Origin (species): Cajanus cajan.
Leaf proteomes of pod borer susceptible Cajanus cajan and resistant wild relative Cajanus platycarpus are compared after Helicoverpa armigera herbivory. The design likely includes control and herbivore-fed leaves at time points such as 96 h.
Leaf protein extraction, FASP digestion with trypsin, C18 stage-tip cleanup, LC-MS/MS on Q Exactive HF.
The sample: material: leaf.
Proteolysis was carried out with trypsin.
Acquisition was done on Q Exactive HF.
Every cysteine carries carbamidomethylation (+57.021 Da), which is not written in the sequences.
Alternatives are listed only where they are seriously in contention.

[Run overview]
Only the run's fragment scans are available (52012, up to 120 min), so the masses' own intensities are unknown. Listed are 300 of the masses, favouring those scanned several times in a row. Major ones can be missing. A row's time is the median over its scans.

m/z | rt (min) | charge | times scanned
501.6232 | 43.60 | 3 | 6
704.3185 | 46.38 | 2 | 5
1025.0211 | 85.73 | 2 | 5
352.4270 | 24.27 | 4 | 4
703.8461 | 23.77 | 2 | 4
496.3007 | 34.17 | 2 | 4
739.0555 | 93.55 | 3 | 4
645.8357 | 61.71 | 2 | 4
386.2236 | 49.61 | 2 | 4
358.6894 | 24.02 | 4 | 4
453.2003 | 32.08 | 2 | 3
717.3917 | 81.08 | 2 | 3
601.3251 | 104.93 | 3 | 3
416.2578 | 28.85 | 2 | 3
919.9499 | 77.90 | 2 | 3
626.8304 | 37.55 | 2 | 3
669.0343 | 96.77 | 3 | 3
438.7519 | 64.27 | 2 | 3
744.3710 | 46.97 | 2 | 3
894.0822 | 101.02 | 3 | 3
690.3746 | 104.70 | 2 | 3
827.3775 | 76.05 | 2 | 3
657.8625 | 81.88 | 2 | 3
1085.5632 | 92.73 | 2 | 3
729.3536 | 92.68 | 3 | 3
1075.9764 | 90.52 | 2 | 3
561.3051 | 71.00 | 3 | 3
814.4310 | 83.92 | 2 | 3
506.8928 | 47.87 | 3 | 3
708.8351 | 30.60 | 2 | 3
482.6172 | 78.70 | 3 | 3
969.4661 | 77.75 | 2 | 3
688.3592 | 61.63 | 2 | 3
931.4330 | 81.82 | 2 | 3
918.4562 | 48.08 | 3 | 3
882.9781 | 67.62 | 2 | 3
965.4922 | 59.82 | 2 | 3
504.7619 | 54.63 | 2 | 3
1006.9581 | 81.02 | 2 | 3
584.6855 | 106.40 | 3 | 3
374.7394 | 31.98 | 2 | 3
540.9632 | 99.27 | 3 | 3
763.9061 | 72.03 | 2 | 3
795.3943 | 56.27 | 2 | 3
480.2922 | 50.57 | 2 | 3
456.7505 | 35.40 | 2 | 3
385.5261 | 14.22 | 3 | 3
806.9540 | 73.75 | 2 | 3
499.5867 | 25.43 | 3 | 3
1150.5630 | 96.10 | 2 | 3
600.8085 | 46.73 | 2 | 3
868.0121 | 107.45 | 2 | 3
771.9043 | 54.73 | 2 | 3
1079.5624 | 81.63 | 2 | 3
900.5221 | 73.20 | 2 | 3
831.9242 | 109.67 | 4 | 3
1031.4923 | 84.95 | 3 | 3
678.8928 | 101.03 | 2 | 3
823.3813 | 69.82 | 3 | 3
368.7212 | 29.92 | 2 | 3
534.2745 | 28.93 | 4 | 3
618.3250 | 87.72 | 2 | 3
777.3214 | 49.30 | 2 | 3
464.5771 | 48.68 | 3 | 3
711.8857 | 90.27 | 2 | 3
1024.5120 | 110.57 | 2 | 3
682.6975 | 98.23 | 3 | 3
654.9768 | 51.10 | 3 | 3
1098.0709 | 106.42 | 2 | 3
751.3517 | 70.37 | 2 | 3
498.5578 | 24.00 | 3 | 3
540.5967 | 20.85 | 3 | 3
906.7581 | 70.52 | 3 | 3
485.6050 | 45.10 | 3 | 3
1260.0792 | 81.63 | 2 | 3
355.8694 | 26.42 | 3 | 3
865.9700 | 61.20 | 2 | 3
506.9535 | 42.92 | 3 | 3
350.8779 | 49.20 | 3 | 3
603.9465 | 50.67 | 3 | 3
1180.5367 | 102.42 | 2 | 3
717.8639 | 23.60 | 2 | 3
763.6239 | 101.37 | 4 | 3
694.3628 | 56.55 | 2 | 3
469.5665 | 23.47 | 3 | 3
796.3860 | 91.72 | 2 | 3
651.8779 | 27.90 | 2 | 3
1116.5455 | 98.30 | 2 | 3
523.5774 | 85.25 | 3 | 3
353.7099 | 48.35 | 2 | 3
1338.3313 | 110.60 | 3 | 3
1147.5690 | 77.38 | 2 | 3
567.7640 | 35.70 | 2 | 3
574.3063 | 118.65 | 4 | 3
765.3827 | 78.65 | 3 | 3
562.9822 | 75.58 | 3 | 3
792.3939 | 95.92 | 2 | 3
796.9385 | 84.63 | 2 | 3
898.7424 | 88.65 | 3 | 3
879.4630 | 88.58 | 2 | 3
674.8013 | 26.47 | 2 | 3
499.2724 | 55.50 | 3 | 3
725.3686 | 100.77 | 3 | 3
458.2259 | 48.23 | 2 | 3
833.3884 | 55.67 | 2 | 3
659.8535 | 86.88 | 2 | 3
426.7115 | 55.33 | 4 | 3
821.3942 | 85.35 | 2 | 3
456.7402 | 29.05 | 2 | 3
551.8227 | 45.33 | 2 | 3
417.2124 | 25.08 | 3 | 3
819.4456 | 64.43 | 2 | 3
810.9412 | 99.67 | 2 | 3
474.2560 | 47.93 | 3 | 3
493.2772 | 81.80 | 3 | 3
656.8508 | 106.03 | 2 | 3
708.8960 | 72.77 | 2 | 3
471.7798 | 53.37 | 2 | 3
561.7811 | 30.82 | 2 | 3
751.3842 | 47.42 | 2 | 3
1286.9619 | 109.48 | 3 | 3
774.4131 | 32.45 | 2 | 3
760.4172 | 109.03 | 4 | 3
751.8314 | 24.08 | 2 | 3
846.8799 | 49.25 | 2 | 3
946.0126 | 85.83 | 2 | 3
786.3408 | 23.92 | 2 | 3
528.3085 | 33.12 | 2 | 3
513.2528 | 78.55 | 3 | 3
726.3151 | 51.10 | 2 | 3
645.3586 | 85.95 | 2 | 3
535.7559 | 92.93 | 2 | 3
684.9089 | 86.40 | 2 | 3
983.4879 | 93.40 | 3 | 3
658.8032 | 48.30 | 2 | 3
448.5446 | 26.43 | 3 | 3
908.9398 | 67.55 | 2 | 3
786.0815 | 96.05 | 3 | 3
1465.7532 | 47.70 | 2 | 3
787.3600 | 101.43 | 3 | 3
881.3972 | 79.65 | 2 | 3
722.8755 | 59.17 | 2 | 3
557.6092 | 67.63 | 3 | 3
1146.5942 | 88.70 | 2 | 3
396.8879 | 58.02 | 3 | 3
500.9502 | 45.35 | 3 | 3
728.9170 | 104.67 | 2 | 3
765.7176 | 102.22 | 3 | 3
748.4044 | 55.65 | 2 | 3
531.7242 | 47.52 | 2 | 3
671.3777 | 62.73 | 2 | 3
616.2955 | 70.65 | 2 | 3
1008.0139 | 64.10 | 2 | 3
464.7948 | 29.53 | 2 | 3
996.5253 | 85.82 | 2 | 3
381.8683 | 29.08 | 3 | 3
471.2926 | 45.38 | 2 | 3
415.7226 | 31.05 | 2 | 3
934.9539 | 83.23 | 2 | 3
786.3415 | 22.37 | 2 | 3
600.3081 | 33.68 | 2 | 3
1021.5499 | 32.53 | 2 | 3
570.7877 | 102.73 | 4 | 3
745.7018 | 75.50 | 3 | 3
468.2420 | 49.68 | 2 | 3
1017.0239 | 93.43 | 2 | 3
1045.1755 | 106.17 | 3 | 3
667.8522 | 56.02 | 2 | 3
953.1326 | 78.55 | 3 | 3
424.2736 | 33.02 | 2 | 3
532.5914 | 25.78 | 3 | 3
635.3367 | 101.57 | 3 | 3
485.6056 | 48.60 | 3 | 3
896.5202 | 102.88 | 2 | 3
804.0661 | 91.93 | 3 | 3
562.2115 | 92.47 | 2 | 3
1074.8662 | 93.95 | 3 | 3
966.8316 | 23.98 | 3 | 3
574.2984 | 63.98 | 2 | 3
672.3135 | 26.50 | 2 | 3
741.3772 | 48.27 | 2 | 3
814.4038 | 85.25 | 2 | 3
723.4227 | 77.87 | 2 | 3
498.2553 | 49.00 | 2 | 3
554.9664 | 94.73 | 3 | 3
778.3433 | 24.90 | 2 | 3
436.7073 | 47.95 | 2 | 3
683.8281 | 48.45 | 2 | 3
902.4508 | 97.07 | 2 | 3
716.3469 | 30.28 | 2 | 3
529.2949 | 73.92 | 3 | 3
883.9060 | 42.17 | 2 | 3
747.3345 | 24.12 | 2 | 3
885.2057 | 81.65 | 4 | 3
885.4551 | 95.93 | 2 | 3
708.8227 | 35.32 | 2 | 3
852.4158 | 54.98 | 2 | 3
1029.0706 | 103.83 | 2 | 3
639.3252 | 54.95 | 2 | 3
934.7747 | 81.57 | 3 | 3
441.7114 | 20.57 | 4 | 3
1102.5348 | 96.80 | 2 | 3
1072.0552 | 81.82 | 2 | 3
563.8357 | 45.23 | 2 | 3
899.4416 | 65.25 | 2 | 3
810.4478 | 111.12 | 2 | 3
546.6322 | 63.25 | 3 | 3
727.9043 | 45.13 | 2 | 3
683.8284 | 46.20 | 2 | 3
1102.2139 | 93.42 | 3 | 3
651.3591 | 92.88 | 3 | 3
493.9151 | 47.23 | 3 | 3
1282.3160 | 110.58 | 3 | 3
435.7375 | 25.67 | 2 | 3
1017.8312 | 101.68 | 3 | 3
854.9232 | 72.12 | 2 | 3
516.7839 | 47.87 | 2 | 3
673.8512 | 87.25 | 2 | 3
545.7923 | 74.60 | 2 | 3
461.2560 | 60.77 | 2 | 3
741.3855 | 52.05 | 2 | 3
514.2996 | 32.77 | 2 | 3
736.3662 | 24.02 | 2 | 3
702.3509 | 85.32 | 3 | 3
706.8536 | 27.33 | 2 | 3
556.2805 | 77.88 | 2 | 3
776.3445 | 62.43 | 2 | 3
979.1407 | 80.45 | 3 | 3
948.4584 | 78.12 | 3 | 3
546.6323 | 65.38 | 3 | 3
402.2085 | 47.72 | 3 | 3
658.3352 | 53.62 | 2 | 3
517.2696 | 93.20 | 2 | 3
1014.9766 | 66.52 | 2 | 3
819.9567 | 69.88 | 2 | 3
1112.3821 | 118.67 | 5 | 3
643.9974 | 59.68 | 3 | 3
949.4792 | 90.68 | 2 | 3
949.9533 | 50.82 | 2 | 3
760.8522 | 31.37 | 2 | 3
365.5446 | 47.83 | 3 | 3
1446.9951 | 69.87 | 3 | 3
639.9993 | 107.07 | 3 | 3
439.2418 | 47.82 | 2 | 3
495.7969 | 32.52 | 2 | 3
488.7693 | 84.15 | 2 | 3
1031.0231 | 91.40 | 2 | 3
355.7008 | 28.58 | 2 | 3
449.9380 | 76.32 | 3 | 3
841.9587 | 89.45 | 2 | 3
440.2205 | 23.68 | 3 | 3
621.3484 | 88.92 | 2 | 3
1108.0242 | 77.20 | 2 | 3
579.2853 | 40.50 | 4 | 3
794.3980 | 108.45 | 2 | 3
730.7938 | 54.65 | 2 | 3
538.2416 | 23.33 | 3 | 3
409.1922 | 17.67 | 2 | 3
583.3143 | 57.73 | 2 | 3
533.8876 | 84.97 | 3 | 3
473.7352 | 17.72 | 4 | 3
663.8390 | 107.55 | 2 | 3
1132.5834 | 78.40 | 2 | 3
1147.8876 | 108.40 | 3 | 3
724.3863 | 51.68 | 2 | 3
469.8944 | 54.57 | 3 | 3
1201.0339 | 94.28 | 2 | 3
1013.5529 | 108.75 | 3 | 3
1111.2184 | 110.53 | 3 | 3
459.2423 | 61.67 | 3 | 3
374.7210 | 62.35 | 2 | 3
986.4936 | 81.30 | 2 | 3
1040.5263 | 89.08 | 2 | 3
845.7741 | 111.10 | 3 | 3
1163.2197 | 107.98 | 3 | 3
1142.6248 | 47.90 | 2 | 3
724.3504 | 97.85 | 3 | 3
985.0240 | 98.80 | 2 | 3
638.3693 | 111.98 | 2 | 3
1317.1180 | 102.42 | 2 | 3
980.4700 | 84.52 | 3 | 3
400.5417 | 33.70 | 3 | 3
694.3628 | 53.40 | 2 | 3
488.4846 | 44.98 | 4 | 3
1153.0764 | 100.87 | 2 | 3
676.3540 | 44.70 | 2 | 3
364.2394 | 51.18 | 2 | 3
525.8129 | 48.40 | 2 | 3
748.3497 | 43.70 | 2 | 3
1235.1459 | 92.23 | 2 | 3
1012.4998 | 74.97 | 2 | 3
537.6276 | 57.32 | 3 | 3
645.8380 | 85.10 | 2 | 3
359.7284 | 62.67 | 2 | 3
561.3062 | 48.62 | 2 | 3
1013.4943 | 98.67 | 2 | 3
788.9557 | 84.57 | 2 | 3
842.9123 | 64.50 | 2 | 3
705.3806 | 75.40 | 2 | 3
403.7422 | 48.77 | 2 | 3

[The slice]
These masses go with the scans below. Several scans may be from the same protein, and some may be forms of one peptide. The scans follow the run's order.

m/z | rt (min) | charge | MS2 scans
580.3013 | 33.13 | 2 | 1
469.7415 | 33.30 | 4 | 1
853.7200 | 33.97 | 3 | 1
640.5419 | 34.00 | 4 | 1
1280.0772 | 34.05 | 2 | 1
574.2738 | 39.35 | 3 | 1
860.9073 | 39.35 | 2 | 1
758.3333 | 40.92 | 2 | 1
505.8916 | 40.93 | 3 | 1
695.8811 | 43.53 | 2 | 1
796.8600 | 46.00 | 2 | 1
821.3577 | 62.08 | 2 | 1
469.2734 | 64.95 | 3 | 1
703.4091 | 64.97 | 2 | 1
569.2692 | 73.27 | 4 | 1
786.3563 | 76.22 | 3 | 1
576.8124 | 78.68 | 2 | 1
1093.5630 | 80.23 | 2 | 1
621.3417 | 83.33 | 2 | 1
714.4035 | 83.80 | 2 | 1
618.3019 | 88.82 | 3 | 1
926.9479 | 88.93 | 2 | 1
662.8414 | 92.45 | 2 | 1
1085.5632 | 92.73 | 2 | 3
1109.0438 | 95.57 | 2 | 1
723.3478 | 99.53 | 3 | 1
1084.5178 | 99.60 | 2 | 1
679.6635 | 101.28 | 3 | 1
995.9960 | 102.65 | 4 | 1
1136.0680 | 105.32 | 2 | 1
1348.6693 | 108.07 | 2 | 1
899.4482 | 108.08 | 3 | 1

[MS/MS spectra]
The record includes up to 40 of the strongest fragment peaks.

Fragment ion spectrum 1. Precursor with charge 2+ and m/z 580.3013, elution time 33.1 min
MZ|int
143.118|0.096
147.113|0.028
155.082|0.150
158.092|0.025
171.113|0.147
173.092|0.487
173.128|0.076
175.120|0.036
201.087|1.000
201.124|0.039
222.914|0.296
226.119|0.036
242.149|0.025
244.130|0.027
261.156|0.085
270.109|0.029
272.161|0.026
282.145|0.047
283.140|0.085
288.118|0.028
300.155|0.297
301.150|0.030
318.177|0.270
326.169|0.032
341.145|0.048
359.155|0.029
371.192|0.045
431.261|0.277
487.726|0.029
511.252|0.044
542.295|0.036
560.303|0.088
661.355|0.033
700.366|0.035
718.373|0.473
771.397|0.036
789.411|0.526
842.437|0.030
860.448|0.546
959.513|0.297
Hits:
#1 AEVAAGTEIGNK (confident)
Source protein: adenylate kinase (KK1_003174, A0A151SQ57)
Interpreted peaks:
201.09: b2
860.45: y9
789.41: y8
173.09: a2
718.37: y7
300.16: b3
959.51: y10
431.26: y4
318.18: y3
171.11: int(VA)
143.12: int(VA-CO)
560.30: y5
261.16: y2
282.15: b3-H2O
371.19: b4
771.40: y8-H2O
542.30: y5-H2O
700.37: y7-H2O
661.36: y6
301.15: y3-NH3
270.11: int(GTE-H2O)
359.16: int(AGTE)
288.12: int(GTE)
147.11: y1
244.13: y2-NH3
272.16: a3
242.15: int(VAA)

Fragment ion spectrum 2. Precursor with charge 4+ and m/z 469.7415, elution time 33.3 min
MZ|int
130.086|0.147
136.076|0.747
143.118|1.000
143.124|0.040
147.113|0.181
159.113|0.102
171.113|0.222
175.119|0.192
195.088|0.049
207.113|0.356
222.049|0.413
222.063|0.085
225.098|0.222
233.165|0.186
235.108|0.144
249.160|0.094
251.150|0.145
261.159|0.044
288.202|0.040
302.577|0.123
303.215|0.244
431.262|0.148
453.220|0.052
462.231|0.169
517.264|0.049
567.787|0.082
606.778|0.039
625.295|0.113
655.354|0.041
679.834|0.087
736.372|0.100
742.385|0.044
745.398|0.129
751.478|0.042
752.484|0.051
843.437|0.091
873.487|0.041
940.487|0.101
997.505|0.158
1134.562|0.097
Hits:
#1 GIAYLHSHGPTSSHGNIK (confident)
Source protein: Inactive receptor kinase RLK902 family (KK1_036390, A0A151RI10)
Interpreted peaks:
143.12: a2
136.08: Y immonium
207.11: int(AY-CO)
225.10: int(HS)
171.11: b2
147.11: y1
462.23: y9-NH3^2+
997.51: y10
431.26: y4
130.09: y1-NH3
251.15: int(LH)
235.11: int(AY)
940.49: y9
736.37: y14^2+
1134.56: b11
843.44: y8
679.83: y13^2+
567.79: b11^2+
517.26: b10^2+
195.09: int(HG)
742.39: b7
655.35: b6

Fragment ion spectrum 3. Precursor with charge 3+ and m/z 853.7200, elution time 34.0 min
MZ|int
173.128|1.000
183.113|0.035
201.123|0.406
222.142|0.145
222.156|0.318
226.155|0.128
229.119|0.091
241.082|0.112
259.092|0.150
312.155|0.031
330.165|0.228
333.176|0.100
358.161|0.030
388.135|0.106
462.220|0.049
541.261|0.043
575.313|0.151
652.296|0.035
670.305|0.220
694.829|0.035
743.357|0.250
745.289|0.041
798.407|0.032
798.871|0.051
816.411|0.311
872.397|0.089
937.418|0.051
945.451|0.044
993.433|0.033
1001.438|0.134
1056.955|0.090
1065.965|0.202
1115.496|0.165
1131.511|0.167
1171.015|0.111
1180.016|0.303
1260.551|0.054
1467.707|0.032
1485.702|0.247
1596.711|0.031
Hits:
#1 TVEVEEEEEPKEGEEPKEEGEK (confident)
Source protein: Endoplasmin isogeny (KK1_033479, A0A151RR65)
Interpreted peaks:
173.13: a2
201.12: b2
816.41: y7
1180.02: y20^2+
743.36: y13^2+
1485.70: y13
330.17: b3
670.31: int(PKEGEE)
1065.97: y18^2+
1131.51: y10
1115.50: y19^2+
259.09: int(EE)
1001.44: y17^2+
226.16: int(PK)
241.08: int(EE-H2O)
1171.02: y20-H2O^2+
388.14: int(EEE)
333.18: y3
229.12: int(VE)
1056.96: y18-H2O^2+
872.40: y15^2+
1260.55: y11
798.87: y14-H2O^2+
462.22: y4
945.45: y8
541.26: int(PKEGE)
694.83: y12^2+
183.11: b2-H2O
312.16: b3-H2O
358.16: int(EVE)

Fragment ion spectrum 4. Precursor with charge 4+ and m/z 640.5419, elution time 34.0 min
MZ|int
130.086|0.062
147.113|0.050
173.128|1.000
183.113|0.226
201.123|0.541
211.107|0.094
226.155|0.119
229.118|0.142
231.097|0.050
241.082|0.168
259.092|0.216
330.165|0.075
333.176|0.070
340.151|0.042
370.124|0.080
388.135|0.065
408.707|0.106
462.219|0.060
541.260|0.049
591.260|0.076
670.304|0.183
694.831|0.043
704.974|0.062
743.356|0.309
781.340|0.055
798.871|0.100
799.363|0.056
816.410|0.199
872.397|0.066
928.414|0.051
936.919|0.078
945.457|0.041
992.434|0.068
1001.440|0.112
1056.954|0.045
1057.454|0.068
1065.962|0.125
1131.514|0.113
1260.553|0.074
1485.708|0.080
Same neutral mass as scan 3, at another charge and at about the same time. Recurring here: that scan's y10, y11, y12^2+, y13, y13^2+, y15^2+, y17^2+ and y18^2+.
Hits:
#1 TVEVEEEEEPKEGEEPKEEGEK (confident)
Source protein: Endoplasmin isogeny (KK1_033479, A0A151RR65)
Interpreted peaks:
173.13: a2
201.12: b2
743.36: y13^2+
183.11: b2-H2O
259.09: int(EE)
816.41: y7
670.30: int(PKEGEE)
241.08: int(EE-H2O)
229.12: int(VE)
1065.96: y18^2+
226.16: int(PK)
1131.51: y10
1001.44: y17^2+
408.71: y7^2+
798.87: y14-H2O^2+
211.11: int(VE-H2O)
370.12: int(EEE-H2O)
1485.71: y13
936.92: y16^2+
591.26: y5
330.17: b3
1260.55: y11
333.18: y3
992.43: y17-H2O^2+
1057.45: y18-H2O^2+ 13C
872.40: y15^2+
388.14: int(EEE)
130.09: y1-NH3
462.22: y4
799.36: y14-NH3^2+
147.11: y1
231.10: int(EE-CO)
541.26: int(PKEGE)
1056.95: y18-H2O^2+
694.83: y12^2+
945.46: y8

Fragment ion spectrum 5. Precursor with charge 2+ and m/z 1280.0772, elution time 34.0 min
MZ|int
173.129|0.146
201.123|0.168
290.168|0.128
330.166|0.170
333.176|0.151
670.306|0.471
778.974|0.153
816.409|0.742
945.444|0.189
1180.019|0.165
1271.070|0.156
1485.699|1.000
Same neutral mass as scan 4, in a different charge state and at about the same time. Recurring here: scan 4's b2, b3, y3, y7, y8 and y13.
Hits:
#1 TVEVEEEEEPKEGEEPKEEGEK (probable)
Source protein: Endoplasmin isogeny (KK1_033479, A0A151RR65)
Interpreted peaks:
1485.70: y13
816.41: y7
670.31: int(PKEGEE)
945.44: y8
330.17: b3
201.12: b2
1180.02: y20^2+
1271.07: prec-H2O^2+
333.18: y3
173.13: a2

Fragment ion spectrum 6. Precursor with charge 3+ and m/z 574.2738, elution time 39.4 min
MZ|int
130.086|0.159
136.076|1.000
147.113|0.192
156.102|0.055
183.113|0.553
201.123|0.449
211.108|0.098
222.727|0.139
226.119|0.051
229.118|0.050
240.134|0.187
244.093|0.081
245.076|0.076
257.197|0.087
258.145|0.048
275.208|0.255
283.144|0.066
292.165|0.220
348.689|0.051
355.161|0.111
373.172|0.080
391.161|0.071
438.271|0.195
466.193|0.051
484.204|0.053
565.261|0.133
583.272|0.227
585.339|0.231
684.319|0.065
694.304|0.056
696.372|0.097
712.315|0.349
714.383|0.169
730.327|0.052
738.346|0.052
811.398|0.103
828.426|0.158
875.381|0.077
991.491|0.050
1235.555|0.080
Hits:
#1 EVEKDEYNEFYKK (confident)
Source protein: Endoplasmin isogeny (KK1_033479, A0A151RR65)
Interpreted peaks:
136.08: Y immonium
201.12: a2
712.32: b6-H2O
275.21: y2
585.34: y4
583.27: b5-H2O
292.17: int(YK)
438.27: y3
147.11: y1
240.13: int(EK-H2O)
714.38: y5
130.09: y1-NH3
828.43: y6
355.16: int(EKD-H2O)
811.40: y6-NH3
211.11: b2-H2O
696.37: y5-H2O
257.20: y2-H2O
244.09: int(NE)
1235.56: y9
373.17: int(EKD)
875.38: b7-H2O
245.08: int(DE)
391.16: int(NEF)
730.33: b6
348.69: y5-H2O^2+
991.49: y7
229.12: b2
258.15: int(EK)

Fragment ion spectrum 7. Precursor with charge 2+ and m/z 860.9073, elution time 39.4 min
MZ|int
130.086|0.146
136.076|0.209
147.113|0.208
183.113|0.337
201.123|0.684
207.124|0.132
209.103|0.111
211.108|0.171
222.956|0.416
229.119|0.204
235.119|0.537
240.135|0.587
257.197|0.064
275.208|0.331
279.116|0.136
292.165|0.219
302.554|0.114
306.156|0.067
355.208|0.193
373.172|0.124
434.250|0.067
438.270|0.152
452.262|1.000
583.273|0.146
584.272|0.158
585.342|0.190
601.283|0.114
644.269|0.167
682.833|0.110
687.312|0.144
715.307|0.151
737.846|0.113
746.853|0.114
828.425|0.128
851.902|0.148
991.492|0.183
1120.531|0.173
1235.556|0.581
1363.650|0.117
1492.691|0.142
Same neutral mass as scan 6, in a different charge state and at about the same time. Shared peaks include scan 6's b2, y1, y2, y3, y4, y6, y7 and y9.
Hits:
#1 EVEKDEYNEFYKK (confident)
Source protein: Endoplasmin isogeny (KK1_033479, A0A151RR65)
Interpreted peaks:
201.12: a2
1235.56: y9
275.21: y2
292.17: int(YK)
136.08: Y immonium
147.11: y1
229.12: b2
585.34: y4
991.49: y7
1120.53: y8
211.11: b2-H2O
438.27: y3
851.90: prec-H2O^2+
583.27: b5-H2O
130.09: y1-NH3
1492.69: y11
828.43: y6
373.17: int(EKD)
1363.65: y10
601.28: b5
746.85: y11^2+
737.85: y11-H2O^2+
257.20: y2-H2O

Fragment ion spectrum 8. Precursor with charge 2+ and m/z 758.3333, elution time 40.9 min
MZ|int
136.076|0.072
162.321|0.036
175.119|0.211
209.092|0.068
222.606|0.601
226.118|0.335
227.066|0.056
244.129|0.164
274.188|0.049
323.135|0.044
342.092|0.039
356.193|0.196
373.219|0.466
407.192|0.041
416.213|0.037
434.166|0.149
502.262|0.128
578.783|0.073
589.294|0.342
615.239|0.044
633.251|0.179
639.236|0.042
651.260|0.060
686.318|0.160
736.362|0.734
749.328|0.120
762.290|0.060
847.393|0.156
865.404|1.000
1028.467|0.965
Hits:
#1 EDDKYEFSEPTR (confident)
Source protein: Endoplasmin isogeny (KK1_033479, A0A151RR65)
Interpreted peaks:
865.40: y7
1028.47: y8
736.36: y6
373.22: y3
589.29: y5
175.12: y1
356.19: y3-NH3
633.25: b5-H2O
244.13: int(DK)
847.39: y7-H2O
502.26: y4
749.33: prec-H2O^2+
578.78: y9^2+
136.08: Y immonium
762.29: b6-H2O
651.26: b5
227.07: b2-H2O
407.19: int(DKY)
342.09: b3-H2O

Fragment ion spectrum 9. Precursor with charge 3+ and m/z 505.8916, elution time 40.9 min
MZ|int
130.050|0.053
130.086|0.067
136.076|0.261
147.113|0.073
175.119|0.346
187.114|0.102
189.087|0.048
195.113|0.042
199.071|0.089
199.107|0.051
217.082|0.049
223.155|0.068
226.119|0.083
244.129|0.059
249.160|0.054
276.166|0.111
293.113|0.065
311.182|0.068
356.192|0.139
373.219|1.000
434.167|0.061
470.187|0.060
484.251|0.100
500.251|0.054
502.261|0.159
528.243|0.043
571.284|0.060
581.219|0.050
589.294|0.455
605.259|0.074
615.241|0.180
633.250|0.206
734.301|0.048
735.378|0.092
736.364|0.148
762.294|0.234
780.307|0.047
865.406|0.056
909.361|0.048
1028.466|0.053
The same neutral mass as scan 8, at another charge and at about the same time. Shared peaks include that scan's y1, y3, y4, y5, y6, y7 and y8.
Hits:
#1 EDDKYEFSEPTR (confident)
Source protein: Endoplasmin isogeny (KK1_033479, A0A151RR65)
Interpreted peaks:
373.22: y3
589.29: y5
175.12: y1
136.08: Y immonium
762.29: b6-H2O
633.25: b5-H2O
502.26: y4
736.36: y6
356.19: y3-NH3
276.17: y2
187.11: y3^2+
484.25: y4-H2O
293.11: int(YE)
571.28: y5-H2O
470.19: b4-H2O
244.13: int(DK)
865.41: y7
1028.47: y8
199.11: int(PT)
217.08: a2
909.36: b7-H2O
780.31: b6

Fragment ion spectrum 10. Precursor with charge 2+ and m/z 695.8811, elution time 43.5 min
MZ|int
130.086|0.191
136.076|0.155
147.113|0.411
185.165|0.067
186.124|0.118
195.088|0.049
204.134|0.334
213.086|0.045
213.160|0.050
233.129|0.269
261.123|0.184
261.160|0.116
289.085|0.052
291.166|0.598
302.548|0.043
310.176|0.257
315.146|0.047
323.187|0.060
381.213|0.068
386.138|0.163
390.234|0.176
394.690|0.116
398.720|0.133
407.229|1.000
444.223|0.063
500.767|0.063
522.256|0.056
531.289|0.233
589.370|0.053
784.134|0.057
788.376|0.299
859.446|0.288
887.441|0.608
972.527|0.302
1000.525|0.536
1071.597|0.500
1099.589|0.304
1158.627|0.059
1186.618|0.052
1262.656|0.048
Hits:
#1 RLSSSPCVLVSGK with an M+1 precursor (confident)
Source protein: Endoplasmin isogeny (KK1_033479, A0A151RR65)
Interpreted peaks:
887.44: b8
291.17: y3
1000.53: b9
1071.60: a10
147.11: y1
204.13: y2
1099.59: b10
972.53: a9
788.38: b7
859.45: a8
531.29: b5
130.09: y1-NH3
390.23: y4
186.12: y2-H2O
394.69: b7^2+
185.17: int(VL-CO)
500.77: b9^2+
444.22: b8^2+
1158.63: a11
1186.62: b11
213.16: int(VL)

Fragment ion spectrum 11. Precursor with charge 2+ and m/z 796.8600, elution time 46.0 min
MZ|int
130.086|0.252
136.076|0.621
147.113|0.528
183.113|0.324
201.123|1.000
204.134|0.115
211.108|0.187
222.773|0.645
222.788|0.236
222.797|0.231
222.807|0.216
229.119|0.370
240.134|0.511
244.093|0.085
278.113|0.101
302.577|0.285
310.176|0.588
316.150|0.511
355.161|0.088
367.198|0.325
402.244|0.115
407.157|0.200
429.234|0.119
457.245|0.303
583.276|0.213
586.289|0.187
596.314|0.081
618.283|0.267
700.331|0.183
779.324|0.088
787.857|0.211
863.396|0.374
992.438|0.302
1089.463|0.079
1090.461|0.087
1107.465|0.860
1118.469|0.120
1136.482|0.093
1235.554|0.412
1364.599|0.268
Relative to scan 6, this peptide measures about 128.09 Da lighter. The peaks in common include scan 6's b2 and y1. Shifted by that mass: scan 6's y3 to 310.18 (y2 here), y4 to 457.25 (y3 here), y5 to 586.29 (y4 here), y6 to 700.33 (y5 here), y7 to 863.40 (y6 here).
Hits:
#1 EVEKDEYNEFYK (confident)
Source protein: Endoplasmin isogeny (KK1_033479, A0A151RR65)
Interpreted peaks:
201.12: a2
1107.47: y8
136.08: Y immonium
310.18: y2
147.11: y1
1235.55: y9
863.40: y6
229.12: b2
457.25: y3
992.44: y7
1364.60: y10
618.28: y9^2+
130.09: y1-NH3
583.28: b5-H2O
787.86: prec-H2O^2+
407.16: int(EYN)
211.11: b2-H2O
586.29: y4
700.33: y5
1118.47: b9-H2O
278.11: int(YN)
1136.48: b9
1090.46: y8-H2O 13C
244.09: int(NE)
1089.46: y8-H2O

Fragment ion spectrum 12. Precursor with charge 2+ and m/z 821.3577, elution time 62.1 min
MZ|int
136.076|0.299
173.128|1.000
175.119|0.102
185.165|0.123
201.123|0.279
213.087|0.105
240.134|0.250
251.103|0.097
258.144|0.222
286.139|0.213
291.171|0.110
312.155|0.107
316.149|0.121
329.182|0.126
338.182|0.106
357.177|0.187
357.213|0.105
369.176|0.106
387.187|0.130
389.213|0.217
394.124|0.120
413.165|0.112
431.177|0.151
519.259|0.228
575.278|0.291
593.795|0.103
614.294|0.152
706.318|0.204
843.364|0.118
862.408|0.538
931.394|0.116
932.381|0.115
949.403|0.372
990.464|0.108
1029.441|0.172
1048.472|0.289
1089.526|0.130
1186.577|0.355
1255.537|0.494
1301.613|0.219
Hits:
#1 SLDDYVENMGENQK (confident)
Source protein: Endoplasmin isogeny (KK1_033479, A0A151RR65)
Interpreted peaks:
173.13: a2
949.40: y8
136.08: Y immonium
575.28: y5
1048.47: y9
201.12: b2
258.14: y2-NH3
389.21: y3
706.32: y6
431.18: b4
316.15: b3
394.12: int(DDY)
931.39: y8-H2O
932.38: y8-NH3
413.17: b4-H2O

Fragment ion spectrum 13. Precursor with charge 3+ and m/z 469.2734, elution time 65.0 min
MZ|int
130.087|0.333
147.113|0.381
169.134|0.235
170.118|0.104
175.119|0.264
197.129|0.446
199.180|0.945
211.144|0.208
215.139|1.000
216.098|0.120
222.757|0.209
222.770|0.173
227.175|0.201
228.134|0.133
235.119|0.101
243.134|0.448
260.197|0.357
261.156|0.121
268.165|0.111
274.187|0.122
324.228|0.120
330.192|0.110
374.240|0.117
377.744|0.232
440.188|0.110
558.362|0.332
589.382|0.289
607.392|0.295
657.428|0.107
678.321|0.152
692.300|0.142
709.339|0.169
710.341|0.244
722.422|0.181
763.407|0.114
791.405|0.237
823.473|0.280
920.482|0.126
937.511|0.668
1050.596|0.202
Hits:
#1 ILEINTDHPIIK (confident)
Source protein: Endoplasmin isogeny (KK1_033479, A0A151RR65)
Interpreted peaks:
199.18: a2
937.51: y8
147.11: y1
260.20: y2
130.09: y1-NH3
607.39: y5
823.47: y7
1050.60: y9
227.18: b2
722.42: y6
920.48: y8-NH3
324.23: int(PII)

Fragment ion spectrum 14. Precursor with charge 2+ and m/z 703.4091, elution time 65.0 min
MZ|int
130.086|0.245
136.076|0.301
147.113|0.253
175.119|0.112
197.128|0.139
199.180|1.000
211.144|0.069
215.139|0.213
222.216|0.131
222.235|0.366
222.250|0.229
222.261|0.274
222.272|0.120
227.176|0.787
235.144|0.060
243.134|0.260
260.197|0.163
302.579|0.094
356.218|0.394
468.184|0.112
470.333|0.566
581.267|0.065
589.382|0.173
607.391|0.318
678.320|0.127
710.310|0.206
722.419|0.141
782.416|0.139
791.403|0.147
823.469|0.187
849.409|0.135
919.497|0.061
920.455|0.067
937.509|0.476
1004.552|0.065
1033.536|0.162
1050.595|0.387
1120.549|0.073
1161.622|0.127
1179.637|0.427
The same neutral mass as scan 13, at another charge and at about the same time. Shared peaks include scan 13's b2, y1, y2, y5, y6, y7, y8 and y9.
Hits:
#1 ILEINTDHPIIK (confident)
Source protein: Endoplasmin isogeny (KK1_033479, A0A151RR65)
Interpreted peaks:
199.18: a2
227.18: b2
470.33: y4
937.51: y8
1179.64: y10
356.22: b3
1050.60: y9
607.39: y5
243.13: int(LE)
147.11: y1
130.09: y1-NH3
215.14: int(LE-CO)
823.47: y7
260.20: y2
1033.54: b9
722.42: y6
1161.62: y10-H2O
468.18: int(NTDH)
211.14: int(PI)
919.50: y8-H2O

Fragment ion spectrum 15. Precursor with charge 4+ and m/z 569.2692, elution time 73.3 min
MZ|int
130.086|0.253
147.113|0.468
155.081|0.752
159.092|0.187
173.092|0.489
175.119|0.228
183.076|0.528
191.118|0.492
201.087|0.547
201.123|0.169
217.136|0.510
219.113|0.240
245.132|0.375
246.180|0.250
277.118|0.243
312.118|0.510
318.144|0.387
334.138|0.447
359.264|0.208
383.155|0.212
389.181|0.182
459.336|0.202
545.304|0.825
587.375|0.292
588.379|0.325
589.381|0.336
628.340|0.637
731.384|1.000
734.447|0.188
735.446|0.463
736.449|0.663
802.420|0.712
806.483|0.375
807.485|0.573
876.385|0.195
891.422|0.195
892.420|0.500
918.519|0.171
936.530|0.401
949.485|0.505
Hits:
#1 AFDMIQDLAESENKEDYKK (possible)
Source protein: Endoplasmin isogeny (KK1_033479, A0A151RR65), if the peptide is right
Interpreted peaks:
191.12: a2
147.11: y1
334.14: b3
130.09: y1-NH3
219.11: b2
Probably co-isolated: STFAWGLEAR, 2+, precursor 569.29. Ions: y1 175.12, y5 545.30, y6 731.38, y7 802.42, b8 892.42, y8 949.49

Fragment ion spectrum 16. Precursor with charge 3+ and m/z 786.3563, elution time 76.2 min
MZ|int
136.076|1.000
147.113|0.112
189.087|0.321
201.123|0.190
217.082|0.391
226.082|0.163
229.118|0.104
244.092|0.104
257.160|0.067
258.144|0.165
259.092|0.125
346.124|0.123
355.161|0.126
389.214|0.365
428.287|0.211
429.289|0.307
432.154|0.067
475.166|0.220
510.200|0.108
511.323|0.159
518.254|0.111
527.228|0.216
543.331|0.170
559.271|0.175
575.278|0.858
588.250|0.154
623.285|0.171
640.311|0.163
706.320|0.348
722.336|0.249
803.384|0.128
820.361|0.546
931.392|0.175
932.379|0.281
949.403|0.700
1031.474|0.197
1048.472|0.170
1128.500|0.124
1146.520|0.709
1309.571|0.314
Relative to scan 12, the neutral mass is about 715.35 Da heavier. The peaks in common include scan 12's y3, y5, y6, y8 and y9. Moved by the same mass: scan 12's b4 to 1146.52 (b10 here).
Hits:
#1 SEEELKSLDDYVENMGENQK (confident)
Source protein: Endoplasmin isogeny (KK1_033479, A0A151RR65)
Interpreted peaks:
136.08: Y immonium
575.28: y5
1146.52: b10
949.40: y8
820.36: y7
217.08: b2
389.21: y3
706.32: y6
189.09: a2
1309.57: b11
932.38: y8-NH3
475.17: b4
201.12: int(SL)
931.39: y8-H2O
1048.47: y9
258.14: y2-NH3
226.08: int(EN-H2O)
588.25: b5
803.38: b7
259.09: int(EE)
1128.50: b10-H2O
346.12: b3
147.11: y1
518.25: y4
229.12: int(LD)
244.09: int(EN)
257.16: y2-H2O
432.15: int(ENMG)

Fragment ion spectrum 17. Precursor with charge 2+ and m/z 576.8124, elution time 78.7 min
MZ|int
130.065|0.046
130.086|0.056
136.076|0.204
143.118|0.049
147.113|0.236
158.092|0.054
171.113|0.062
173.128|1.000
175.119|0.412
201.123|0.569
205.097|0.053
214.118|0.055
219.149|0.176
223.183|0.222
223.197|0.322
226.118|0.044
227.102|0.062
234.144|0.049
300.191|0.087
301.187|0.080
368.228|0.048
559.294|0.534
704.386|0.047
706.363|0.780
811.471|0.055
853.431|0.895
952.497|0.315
Hits:
#1 SLVFFGNVNR (confident)
Source protein: Inactive receptor kinase RLK902 family (KK1_036390, A0A151RI10)
Interpreted peaks:
173.13: a2
853.43: y7
706.36: y6
201.12: b2
559.29: y5
175.12: y1
952.50: y8
300.19: b3
214.12: int(NV)
158.09: y1-NH3
205.10: int(FG)

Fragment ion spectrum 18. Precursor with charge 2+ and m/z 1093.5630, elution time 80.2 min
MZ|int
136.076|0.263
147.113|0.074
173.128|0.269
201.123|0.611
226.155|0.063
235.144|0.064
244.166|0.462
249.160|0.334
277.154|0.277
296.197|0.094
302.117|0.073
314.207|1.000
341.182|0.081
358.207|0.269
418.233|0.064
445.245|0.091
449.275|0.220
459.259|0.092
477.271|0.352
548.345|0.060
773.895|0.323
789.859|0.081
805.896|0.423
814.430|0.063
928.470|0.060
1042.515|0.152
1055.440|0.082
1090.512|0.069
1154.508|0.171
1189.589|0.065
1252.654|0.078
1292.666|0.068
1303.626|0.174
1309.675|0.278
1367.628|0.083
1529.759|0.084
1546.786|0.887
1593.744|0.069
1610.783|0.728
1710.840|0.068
Hits:
#1 SILYVPGM[Oxidation]GPLNNEEVVNPK (confident)
Source protein: Endoplasmin isogeny (KK1_033479, A0A151RR65)
Interpreted peaks:
314.21: b3
1546.79: y15-CH4SO
1610.78: y15
201.12: b2
244.17: y2
805.90: y15^2+
477.27: b4
249.16: int(LY-CO)
773.90: y15-CH4SO^2+
1309.68: y12
277.15: int(LY)
358.21: y3
173.13: a2
136.08: Y immonium
449.28: a4
1042.52: y9
296.20: b3-H2O
459.26: b4-H2O
341.18: y3-NH3
1252.65: y11
147.11: y1
302.12: int(PGM[Oxidation])
1593.74: y15-NH3
226.16: y2-H2O
814.43: y7
928.47: y8

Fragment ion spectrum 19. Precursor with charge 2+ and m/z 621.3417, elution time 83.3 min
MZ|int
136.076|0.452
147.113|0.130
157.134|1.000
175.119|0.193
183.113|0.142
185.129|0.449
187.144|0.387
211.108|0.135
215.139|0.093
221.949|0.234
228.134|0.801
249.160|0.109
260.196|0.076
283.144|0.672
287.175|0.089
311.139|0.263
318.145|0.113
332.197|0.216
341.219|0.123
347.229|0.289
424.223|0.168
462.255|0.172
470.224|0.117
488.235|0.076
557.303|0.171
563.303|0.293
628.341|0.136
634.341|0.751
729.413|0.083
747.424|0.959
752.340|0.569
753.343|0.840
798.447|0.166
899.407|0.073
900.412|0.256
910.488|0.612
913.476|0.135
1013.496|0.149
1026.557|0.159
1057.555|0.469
Hits:
#1 AIFYLATDSLK (confident)
Source protein: Endoplasmin isogeny (KK1_033479, A0A151RR65)
Interpreted peaks:
157.13: a2
747.42: y7
634.34: y6
283.14: int(FY-CO)
910.49: y8
1057.56: y9
136.08: Y immonium
185.13: b2
563.30: y5
347.23: y3
311.14: int(FY)
332.20: b3
462.26: y4
424.22: int(IFY)
147.11: y1
729.41: y7-H2O
260.20: y2

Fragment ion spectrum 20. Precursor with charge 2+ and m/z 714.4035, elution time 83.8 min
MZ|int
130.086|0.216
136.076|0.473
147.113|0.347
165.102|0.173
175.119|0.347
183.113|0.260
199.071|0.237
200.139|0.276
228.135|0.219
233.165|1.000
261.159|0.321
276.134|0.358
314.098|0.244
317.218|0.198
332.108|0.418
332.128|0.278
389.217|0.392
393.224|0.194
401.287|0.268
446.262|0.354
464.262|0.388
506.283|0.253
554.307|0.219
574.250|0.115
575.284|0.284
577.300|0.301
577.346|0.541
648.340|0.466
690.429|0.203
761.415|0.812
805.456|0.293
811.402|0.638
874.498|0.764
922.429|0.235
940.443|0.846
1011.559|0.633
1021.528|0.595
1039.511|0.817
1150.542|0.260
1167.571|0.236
Hits:
#1 FGLVHISTGDLLR (probable)
Source protein: adenylate kinase (KK1_003174, A0A151SQ57)
Interpreted peaks:
761.42: y7
874.50: y8
1011.56: y9
175.12: y1
401.29: y3
506.28: y9^2+
554.31: b5

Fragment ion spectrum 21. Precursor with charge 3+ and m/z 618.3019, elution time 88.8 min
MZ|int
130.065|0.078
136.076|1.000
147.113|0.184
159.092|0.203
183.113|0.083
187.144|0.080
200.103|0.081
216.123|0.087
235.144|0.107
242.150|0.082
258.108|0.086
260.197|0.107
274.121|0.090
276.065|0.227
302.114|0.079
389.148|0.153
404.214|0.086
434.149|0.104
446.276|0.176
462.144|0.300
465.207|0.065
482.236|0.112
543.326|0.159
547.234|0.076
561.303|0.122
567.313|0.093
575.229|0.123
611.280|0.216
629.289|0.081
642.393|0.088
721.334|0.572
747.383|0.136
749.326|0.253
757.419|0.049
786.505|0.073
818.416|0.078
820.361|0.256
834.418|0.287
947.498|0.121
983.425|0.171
Hits:
#1 ENKQEYNLLCDWIK (confident)
Source protein: Endoplasmin isogeny (KK1_033479, A0A151RR65)
Interpreted peaks:
136.08: Y immonium
721.33: y5
462.14: int(CDW)
834.42: y6
276.07: int(CD)
611.28: b5-H2O
159.09: W immonium
147.11: y1
446.28: y3
389.15: int(LCD)
575.23: int(LCDW)
561.30: y4
947.50: y7
482.24: b4-H2O
260.20: y2
274.12: int(LC)
258.11: int(QE)
629.29: b5
302.11: int(DW)

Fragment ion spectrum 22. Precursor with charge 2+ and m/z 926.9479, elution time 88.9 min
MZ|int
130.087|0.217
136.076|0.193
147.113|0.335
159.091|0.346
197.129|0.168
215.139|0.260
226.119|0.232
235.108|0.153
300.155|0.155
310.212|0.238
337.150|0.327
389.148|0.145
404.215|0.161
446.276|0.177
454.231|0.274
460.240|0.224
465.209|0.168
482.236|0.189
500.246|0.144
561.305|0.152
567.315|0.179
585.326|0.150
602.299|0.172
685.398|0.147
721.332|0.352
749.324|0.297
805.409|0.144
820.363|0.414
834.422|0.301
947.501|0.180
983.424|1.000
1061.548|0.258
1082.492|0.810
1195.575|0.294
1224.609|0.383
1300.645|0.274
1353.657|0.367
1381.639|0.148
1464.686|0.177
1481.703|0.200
Same neutral mass as scan 21, at another charge and at about the same time. Recurring here: scan 21's y1, y3, y4, y5, y6 and y7.
Hits:
#1 ENKQEYNLLCDWIK (confident)
Source protein: Endoplasmin isogeny (KK1_033479, A0A151RR65)
Interpreted peaks:
1224.61: y9
1353.66: y10
721.33: y5
159.09: W immonium
147.11: y1
834.42: y6
1061.55: y8
130.09: y1-NH3
1481.70: y11
136.08: Y immonium
482.24: b4-H2O
947.50: y7
446.28: y3
1464.69: y11-NH3
561.31: y4
389.15: int(LCD)
500.25: b4
805.41: y12^2+

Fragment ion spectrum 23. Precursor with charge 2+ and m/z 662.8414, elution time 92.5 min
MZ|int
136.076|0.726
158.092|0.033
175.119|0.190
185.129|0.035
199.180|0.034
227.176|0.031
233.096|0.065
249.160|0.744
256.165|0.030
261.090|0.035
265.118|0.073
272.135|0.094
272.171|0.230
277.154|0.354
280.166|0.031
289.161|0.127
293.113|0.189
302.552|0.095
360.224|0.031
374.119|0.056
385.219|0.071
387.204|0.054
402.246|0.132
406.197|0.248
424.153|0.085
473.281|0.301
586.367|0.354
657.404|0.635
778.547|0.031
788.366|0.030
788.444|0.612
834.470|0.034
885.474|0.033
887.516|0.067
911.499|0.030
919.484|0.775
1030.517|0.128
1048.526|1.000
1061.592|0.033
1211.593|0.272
Hits:
#1 IYEMMALALGGR (confident)
Source protein: Endoplasmin isogeny (KK1_033479, A0A151RR65)
Interpreted peaks:
1048.53: y10
919.48: y9
249.16: a2
136.08: Y immonium
657.40: y7
788.44: y8
277.15: b2
586.37: y6
473.28: y5
1211.59: y11
406.20: b3
175.12: y1
293.11: int(YE)
402.25: y4
1030.52: y10-H2O
289.16: y3
272.14: y3-NH3
424.15: int(YEM)
265.12: int(YE-CO)
385.22: y4-NH3
233.10: int(EM-CO)
387.20: int(MALA)
185.13: int(AL)
261.09: int(EM)
158.09: y1-NH3
256.17: int(ALA)

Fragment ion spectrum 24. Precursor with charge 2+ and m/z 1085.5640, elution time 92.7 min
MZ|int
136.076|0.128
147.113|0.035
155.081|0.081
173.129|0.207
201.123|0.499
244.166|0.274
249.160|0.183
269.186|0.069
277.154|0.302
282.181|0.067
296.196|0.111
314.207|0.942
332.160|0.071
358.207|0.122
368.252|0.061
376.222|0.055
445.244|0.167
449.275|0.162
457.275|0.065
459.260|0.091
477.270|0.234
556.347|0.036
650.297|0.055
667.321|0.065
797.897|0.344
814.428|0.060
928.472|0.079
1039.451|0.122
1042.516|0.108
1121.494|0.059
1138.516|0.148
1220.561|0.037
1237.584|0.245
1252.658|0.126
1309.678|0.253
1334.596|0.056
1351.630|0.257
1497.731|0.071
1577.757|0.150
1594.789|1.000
Compared with scan 18, the neutral mass is about 16.00 Da lighter. The peaks in common include scan 18's y1, y2, y3, y7, y8, y9, y11 and y12. Moved by the same mass, divided by the ion's charge: scan 18's y15 to 1594.79, y15^2+ to 797.90.
Hits:
#1 SILYVPGMGPLNNEEVVNPK (confident)
Source protein: Endoplasmin isogeny (KK1_033479, A0A151RR65)
Interpreted peaks:
1594.79: y15
314.21: b3
201.12: b2
797.90: y15^2+
277.15: int(LY)
244.17: y2
1309.68: y12
477.27: b4
173.13: a2
249.16: int(LY-CO)
449.28: a4
1577.76: y15-NH3
136.08: Y immonium
1252.66: y11
358.21: y3
296.20: b3-H2O
1042.52: y9
459.26: b4-H2O
155.08: int(PG)
928.47: y8
1497.73: y14
457.28: y4
814.43: y7
376.22: int(LYV)
556.35: y5
147.11: y1

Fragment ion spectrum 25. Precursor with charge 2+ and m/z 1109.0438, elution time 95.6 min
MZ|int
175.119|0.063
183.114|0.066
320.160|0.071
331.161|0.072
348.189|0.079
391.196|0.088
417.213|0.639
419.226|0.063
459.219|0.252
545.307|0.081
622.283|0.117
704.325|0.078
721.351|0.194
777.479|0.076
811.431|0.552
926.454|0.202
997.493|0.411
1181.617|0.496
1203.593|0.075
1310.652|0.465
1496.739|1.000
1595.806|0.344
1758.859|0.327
Hits: not identified

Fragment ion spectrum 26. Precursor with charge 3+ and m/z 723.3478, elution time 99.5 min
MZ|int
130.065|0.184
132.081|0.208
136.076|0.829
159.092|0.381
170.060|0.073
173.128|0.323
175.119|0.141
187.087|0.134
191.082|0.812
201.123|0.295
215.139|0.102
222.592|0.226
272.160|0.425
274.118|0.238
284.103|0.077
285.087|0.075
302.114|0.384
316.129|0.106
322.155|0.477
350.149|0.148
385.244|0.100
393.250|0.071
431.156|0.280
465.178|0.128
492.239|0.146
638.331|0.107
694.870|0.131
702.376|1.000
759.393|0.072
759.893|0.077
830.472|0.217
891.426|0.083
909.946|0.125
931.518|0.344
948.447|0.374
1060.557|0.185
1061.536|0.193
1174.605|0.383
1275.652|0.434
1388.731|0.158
Hits:
#1 YWDWELTNETKPIWMR (confident)
Source protein: Endoplasmin isogeny (KK1_033479, A0A151RR65)
Interpreted peaks:
702.38: y5
136.08: Y immonium
322.16: a2
1275.65: y10
302.11: int(WD)
1174.61: y9
159.09: W immonium
931.52: y7
431.16: int(DWE)
274.12: int(WD-CO)
830.47: y6
1060.56: y8
1388.73: y11
350.15: b2
492.24: y3
175.12: y1
694.87: y11^2+
465.18: b3
909.95: y14^2+
638.33: y10^2+
316.13: int(WE)
215.14: int(LT)
759.89: y12^2+ 13C
759.39: y12^2+
Probably co-isolated: SIALLGGYYDFVK, 2+, precursor 723.39. Ions: b2 201.12, b3 272.16, b4 385.24, y3 393.25, y7 891.43, y8 948.45, y9 1061.54

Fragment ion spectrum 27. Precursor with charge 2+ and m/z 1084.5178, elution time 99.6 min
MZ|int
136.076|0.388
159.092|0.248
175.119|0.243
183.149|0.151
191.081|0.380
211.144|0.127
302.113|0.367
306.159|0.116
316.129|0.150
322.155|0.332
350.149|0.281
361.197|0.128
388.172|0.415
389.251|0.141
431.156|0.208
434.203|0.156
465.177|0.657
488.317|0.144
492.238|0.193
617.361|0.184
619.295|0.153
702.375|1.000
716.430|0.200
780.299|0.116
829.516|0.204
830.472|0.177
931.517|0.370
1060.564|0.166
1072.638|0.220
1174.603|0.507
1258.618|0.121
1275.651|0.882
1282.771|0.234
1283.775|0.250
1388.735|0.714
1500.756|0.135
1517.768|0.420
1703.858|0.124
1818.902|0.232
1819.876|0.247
Same neutral mass as scan 26, at another charge and at about the same time. Shared peaks include scan 26's y3, y5, y6, y7, y8, y9, y10 and y11.
Hits:
#1 YWDWELTNETKPIWMR (confident)
Source protein: Endoplasmin isogeny (KK1_033479, A0A151RR65)
Interpreted peaks:
702.38: y5
1275.65: y10
1388.74: y11
465.18: b3
1174.60: y9
1517.77: y12
136.08: Y immonium
931.52: y7
302.11: int(WD)
322.16: a2
350.15: b2
159.09: W immonium
175.12: y1
431.16: int(DWE)
492.24: y3
830.47: y6
1060.56: y8
183.15: int(PI-CO)
316.13: int(WE)
1500.76: y12-NH3
211.14: int(PI)
1703.86: y13
1258.62: y10-NH3
306.16: y2
780.30: b5

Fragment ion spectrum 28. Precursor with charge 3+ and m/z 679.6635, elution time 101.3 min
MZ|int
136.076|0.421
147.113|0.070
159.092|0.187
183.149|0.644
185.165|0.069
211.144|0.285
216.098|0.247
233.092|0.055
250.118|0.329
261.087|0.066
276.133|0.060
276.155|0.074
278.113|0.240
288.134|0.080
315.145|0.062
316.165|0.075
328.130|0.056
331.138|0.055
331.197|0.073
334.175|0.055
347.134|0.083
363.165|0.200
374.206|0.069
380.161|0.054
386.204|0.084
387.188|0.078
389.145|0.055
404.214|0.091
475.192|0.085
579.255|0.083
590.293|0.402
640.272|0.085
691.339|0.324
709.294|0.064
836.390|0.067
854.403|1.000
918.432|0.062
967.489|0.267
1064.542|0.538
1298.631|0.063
Hits:
#1 NYSQFVSFPIYTWQEK (confident)
Source protein: Endoplasmin isogeny (KK1_033479, A0A151RR65)
Interpreted peaks:
854.40: y6
183.15: int(PI-CO)
1064.54: y8
136.08: Y immonium
590.29: y4
250.12: a2
691.34: y5
211.14: int(PI)
967.49: y7
216.10: int(SQ)
278.11: b2
363.17: int(SQF)
159.09: W immonium
404.21: y3
640.27: b5
475.19: b4-H2O
386.20: y3-H2O
347.13: b3-H2O
579.26: int(YTWQ)
288.13: int(TW)
387.19: y3-NH3
316.17: int(FVS-H2O)
276.16: y2
147.11: y1
374.21: int(PIY)
836.39: y6-H2O
261.09: b2-NH3
1298.63: y10
315.15: int(WQ)
276.13: int(QF)
334.18: int(FVS)

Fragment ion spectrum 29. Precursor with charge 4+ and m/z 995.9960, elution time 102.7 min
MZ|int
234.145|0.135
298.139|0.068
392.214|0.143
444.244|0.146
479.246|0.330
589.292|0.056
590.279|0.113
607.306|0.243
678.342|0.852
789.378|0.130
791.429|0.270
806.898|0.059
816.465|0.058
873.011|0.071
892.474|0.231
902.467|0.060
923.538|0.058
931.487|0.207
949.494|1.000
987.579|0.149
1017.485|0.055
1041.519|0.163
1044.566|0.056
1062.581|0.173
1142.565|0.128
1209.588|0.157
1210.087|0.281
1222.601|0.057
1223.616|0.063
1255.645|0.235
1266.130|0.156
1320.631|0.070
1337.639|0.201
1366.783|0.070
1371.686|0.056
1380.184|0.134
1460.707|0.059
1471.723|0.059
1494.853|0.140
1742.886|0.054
Hits:
#1 IKSDPDNGTITITDTGIGMTKEELIDCLGTIAQSGTSK (confident)
Source protein: Endoplasmin isogeny (KK1_033479, A0A151RR65)
Interpreted peaks:
949.49: y10
678.34: y7
479.25: y5
1210.09: b23^2+ 13C
791.43: y8
607.31: y6
1255.65: b12
892.47: y9
931.49: y10-H2O
1337.64: y13
1062.58: y11
1041.52: b10
1209.59: b23^2+
1266.13: b24^2+
444.24: b4
392.21: y4
234.15: y2
1380.18: b26^2+
1142.57: b11
590.28: y6-NH3
1471.72: b14
806.90: b16-NH3^2+
1222.60: y12
1044.57: y11-H2O
589.29: y6-H2O
1371.69: b26-NH3^2+
1742.89: b17

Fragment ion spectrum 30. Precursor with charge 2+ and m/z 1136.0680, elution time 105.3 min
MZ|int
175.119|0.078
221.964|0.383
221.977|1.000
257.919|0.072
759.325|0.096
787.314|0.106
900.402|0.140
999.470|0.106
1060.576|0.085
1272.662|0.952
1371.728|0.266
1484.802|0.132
Hits:
#1 EFMNAGHLVPDEIVTAMVAAR (probable)
Source protein: adenylate kinase (KK1_003174, A0A151SQ57)
Interpreted peaks:
1272.66: y12
1371.73: y13
900.40: b8
1484.80: y14
999.47: b9
787.31: b7
759.33: a7
1060.58: y10
175.12: y1

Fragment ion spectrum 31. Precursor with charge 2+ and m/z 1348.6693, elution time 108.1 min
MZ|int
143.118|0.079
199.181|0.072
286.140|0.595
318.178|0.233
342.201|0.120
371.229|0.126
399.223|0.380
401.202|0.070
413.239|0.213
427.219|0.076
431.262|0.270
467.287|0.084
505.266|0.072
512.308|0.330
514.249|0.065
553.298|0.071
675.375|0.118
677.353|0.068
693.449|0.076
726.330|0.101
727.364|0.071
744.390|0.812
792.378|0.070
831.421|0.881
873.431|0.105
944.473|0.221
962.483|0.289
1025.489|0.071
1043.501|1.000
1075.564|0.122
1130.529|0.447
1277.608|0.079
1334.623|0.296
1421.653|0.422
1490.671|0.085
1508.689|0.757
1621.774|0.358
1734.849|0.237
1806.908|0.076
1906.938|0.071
Hits:
#1 AVDLLYDTALISSGFSPDSPSELGNK (confident)
Source protein: Endoplasmin isogeny (KK1_033479, A0A151RR65)
Interpreted peaks:
1043.50: y10
831.42: y8
744.39: y7
1508.69: y15
286.14: b3
1130.53: y11
1421.65: y14
399.22: b4
1621.77: y16
512.31: b5
1334.62: y13
962.48: b9
431.26: y4
1734.85: y17
318.18: y3
944.47: b9-H2O
371.23: a4
1075.56: b10
342.20: int(DLL)
675.38: b6
873.43: b8-H2O
1490.67: y15-H2O
143.12: a2
1277.61: y12
427.22: int(PSEL)
505.27: int(DLLY)
1025.49: y10-H2O
1906.94: y19
727.36: y7-NH3
401.20: int(DTAL)

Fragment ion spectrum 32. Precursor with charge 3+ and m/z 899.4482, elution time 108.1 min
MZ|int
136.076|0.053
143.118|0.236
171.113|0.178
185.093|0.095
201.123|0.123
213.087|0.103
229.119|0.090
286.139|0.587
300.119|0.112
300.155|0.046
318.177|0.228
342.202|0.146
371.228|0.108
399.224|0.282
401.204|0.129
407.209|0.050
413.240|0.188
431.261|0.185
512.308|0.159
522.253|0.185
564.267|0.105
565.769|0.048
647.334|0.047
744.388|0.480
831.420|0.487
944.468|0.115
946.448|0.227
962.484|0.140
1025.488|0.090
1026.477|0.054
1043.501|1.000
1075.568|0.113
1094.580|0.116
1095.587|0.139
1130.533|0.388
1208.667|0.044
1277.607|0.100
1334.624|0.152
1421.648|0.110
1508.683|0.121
The same neutral mass as scan 31, at another charge and at about the same time. Recurring here: that scan's y7, y8, y10, y11, y12, y13, y14 and y15.
Hits:
#1 AVDLLYDTALISSGFSPDSPSELGNK (confident)
Source protein: Endoplasmin isogeny (KK1_033479, A0A151RR65)
Interpreted peaks:
1043.50: y10
286.14: b3
831.42: y8
744.39: y7
1130.53: y11
399.22: b4
143.12: a2
318.18: y3
946.45: y9
522.25: y10^2+
431.26: y4
171.11: b2
512.31: b5
1334.62: y13
342.20: int(DLL)
962.48: b9
401.20: int(DTAL)
201.12: int(IS)
1508.68: y15
944.47: b9-H2O
1075.57: b10
300.12: int(SPD)
1421.65: y14
371.23: a4
213.09: int(PD)
1277.61: y12
185.09: int(SP)
229.12: int(DL)
1025.49: y10-H2O
1026.48: y10-NH3
136.08: Y immonium
407.21: y8-H2O^2+
565.77: y11^2+
647.33: y6
300.16: int(ELG)

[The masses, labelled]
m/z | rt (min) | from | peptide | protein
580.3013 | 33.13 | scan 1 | AEVAAGTEIGNK | adenylate kinase (A0A151SQ57)
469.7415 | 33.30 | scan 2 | GIAYLHSHGPTSSHGNIK | Inactive receptor kinase RLK902 family (A0A151RI10)
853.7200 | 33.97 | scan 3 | TVEVEEEEEPKEGEEPKEEGEK | Endoplasmin isogeny (A0A151RR65)
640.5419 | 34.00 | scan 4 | TVEVEEEEEPKEGEEPKEEGEK | Endoplasmin isogeny (A0A151RR65)
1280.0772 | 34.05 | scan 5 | TVEVEEEEEPKEGEEPKEEGEK | Endoplasmin isogeny (A0A151RR65)
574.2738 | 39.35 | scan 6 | EVEKDEYNEFYKK | Endoplasmin isogeny (A0A151RR65)
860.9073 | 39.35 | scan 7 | EVEKDEYNEFYKK | Endoplasmin isogeny (A0A151RR65)
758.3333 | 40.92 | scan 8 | EDDKYEFSEPTR | Endoplasmin isogeny (A0A151RR65)
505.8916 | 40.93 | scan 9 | EDDKYEFSEPTR | Endoplasmin isogeny (A0A151RR65)
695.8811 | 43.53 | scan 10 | RLSSSPCVLVSGK with an M+1 precursor | Endoplasmin isogeny (A0A151RR65)
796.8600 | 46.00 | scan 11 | EVEKDEYNEFYK | Endoplasmin isogeny (A0A151RR65)
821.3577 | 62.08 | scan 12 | SLDDYVENMGENQK | Endoplasmin isogeny (A0A151RR65)
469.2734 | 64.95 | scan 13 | ILEINTDHPIIK | Endoplasmin isogeny (A0A151RR65)
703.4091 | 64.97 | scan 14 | ILEINTDHPIIK | Endoplasmin isogeny (A0A151RR65)
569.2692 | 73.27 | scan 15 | AFDMIQDLAESENKEDYKK (uncertain) | Endoplasmin isogeny (A0A151RR65), if the peptide is right
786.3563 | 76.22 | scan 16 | SEEELKSLDDYVENMGENQK | Endoplasmin isogeny (A0A151RR65)
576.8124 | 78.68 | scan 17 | SLVFFGNVNR | Inactive receptor kinase RLK902 family (A0A151RI10)
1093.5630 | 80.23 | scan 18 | SILYVPGM[Oxidation]GPLNNEEVVNPK | Endoplasmin isogeny (A0A151RR65)
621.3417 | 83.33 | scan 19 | AIFYLATDSLK | Endoplasmin isogeny (A0A151RR65)
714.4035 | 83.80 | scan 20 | FGLVHISTGDLLR | adenylate kinase (A0A151SQ57)
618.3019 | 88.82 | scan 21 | ENKQEYNLLCDWIK | Endoplasmin isogeny (A0A151RR65)
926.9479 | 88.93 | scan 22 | ENKQEYNLLCDWIK | Endoplasmin isogeny (A0A151RR65)
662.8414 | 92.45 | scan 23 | IYEMMALALGGR | Endoplasmin isogeny (A0A151RR65)
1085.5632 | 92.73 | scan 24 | SILYVPGMGPLNNEEVVNPK | Endoplasmin isogeny (A0A151RR65)
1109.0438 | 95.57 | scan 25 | unknown | -
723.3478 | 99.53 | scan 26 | YWDWELTNETKPIWMR | Endoplasmin isogeny (A0A151RR65)
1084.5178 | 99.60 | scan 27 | YWDWELTNETKPIWMR | Endoplasmin isogeny (A0A151RR65)
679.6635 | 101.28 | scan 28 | NYSQFVSFPIYTWQEK | Endoplasmin isogeny (A0A151RR65)
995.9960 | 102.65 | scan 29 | IKSDPDNGTITITDTGIGMTKEELIDCLGTIAQSGTSK | Endoplasmin isogeny (A0A151RR65)
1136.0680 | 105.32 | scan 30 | EFMNAGHLVPDEIVTAMVAAR | adenylate kinase (A0A151SQ57)
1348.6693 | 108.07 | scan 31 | AVDLLYDTALISSGFSPDSPSELGNK | Endoplasmin isogeny (A0A151RR65)
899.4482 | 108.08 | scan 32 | AVDLLYDTALISSGFSPDSPSELGNK | Endoplasmin isogeny (A0A151RR65)

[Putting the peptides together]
- Scans 1, 20 and 30: 3 peptides of adenylate kinase (KK1_003174, A0A151SQ57). These scans cover residues 21-45 and 48-68 of its 173 residues.
- Scans 2 and 17: 2 peptides of Inactive receptor kinase RLK902 family (KK1_036390, A0A151RI10). These scans cover residues 89-98 and 217-234 of its 412 residues.
- Scans 3, 4, 5, 6, 7, 8, 9, 10, 11, 12, 13, 14, 16, 18, 19, 21, 22, 23, 24, 26, 27, 28, 29, 31 and 32: 16 peptides of Endoplasmin isogeny (KK1_033479, A0A151RR65). These scans cover residues 141-178, 261-272, 279-294, 297-318, 329-344, 348-360, 384-403, 519-549, 610-623, 638-650, 680-691 and 709-746 of its 790 residues. Scan 15 may belong here too.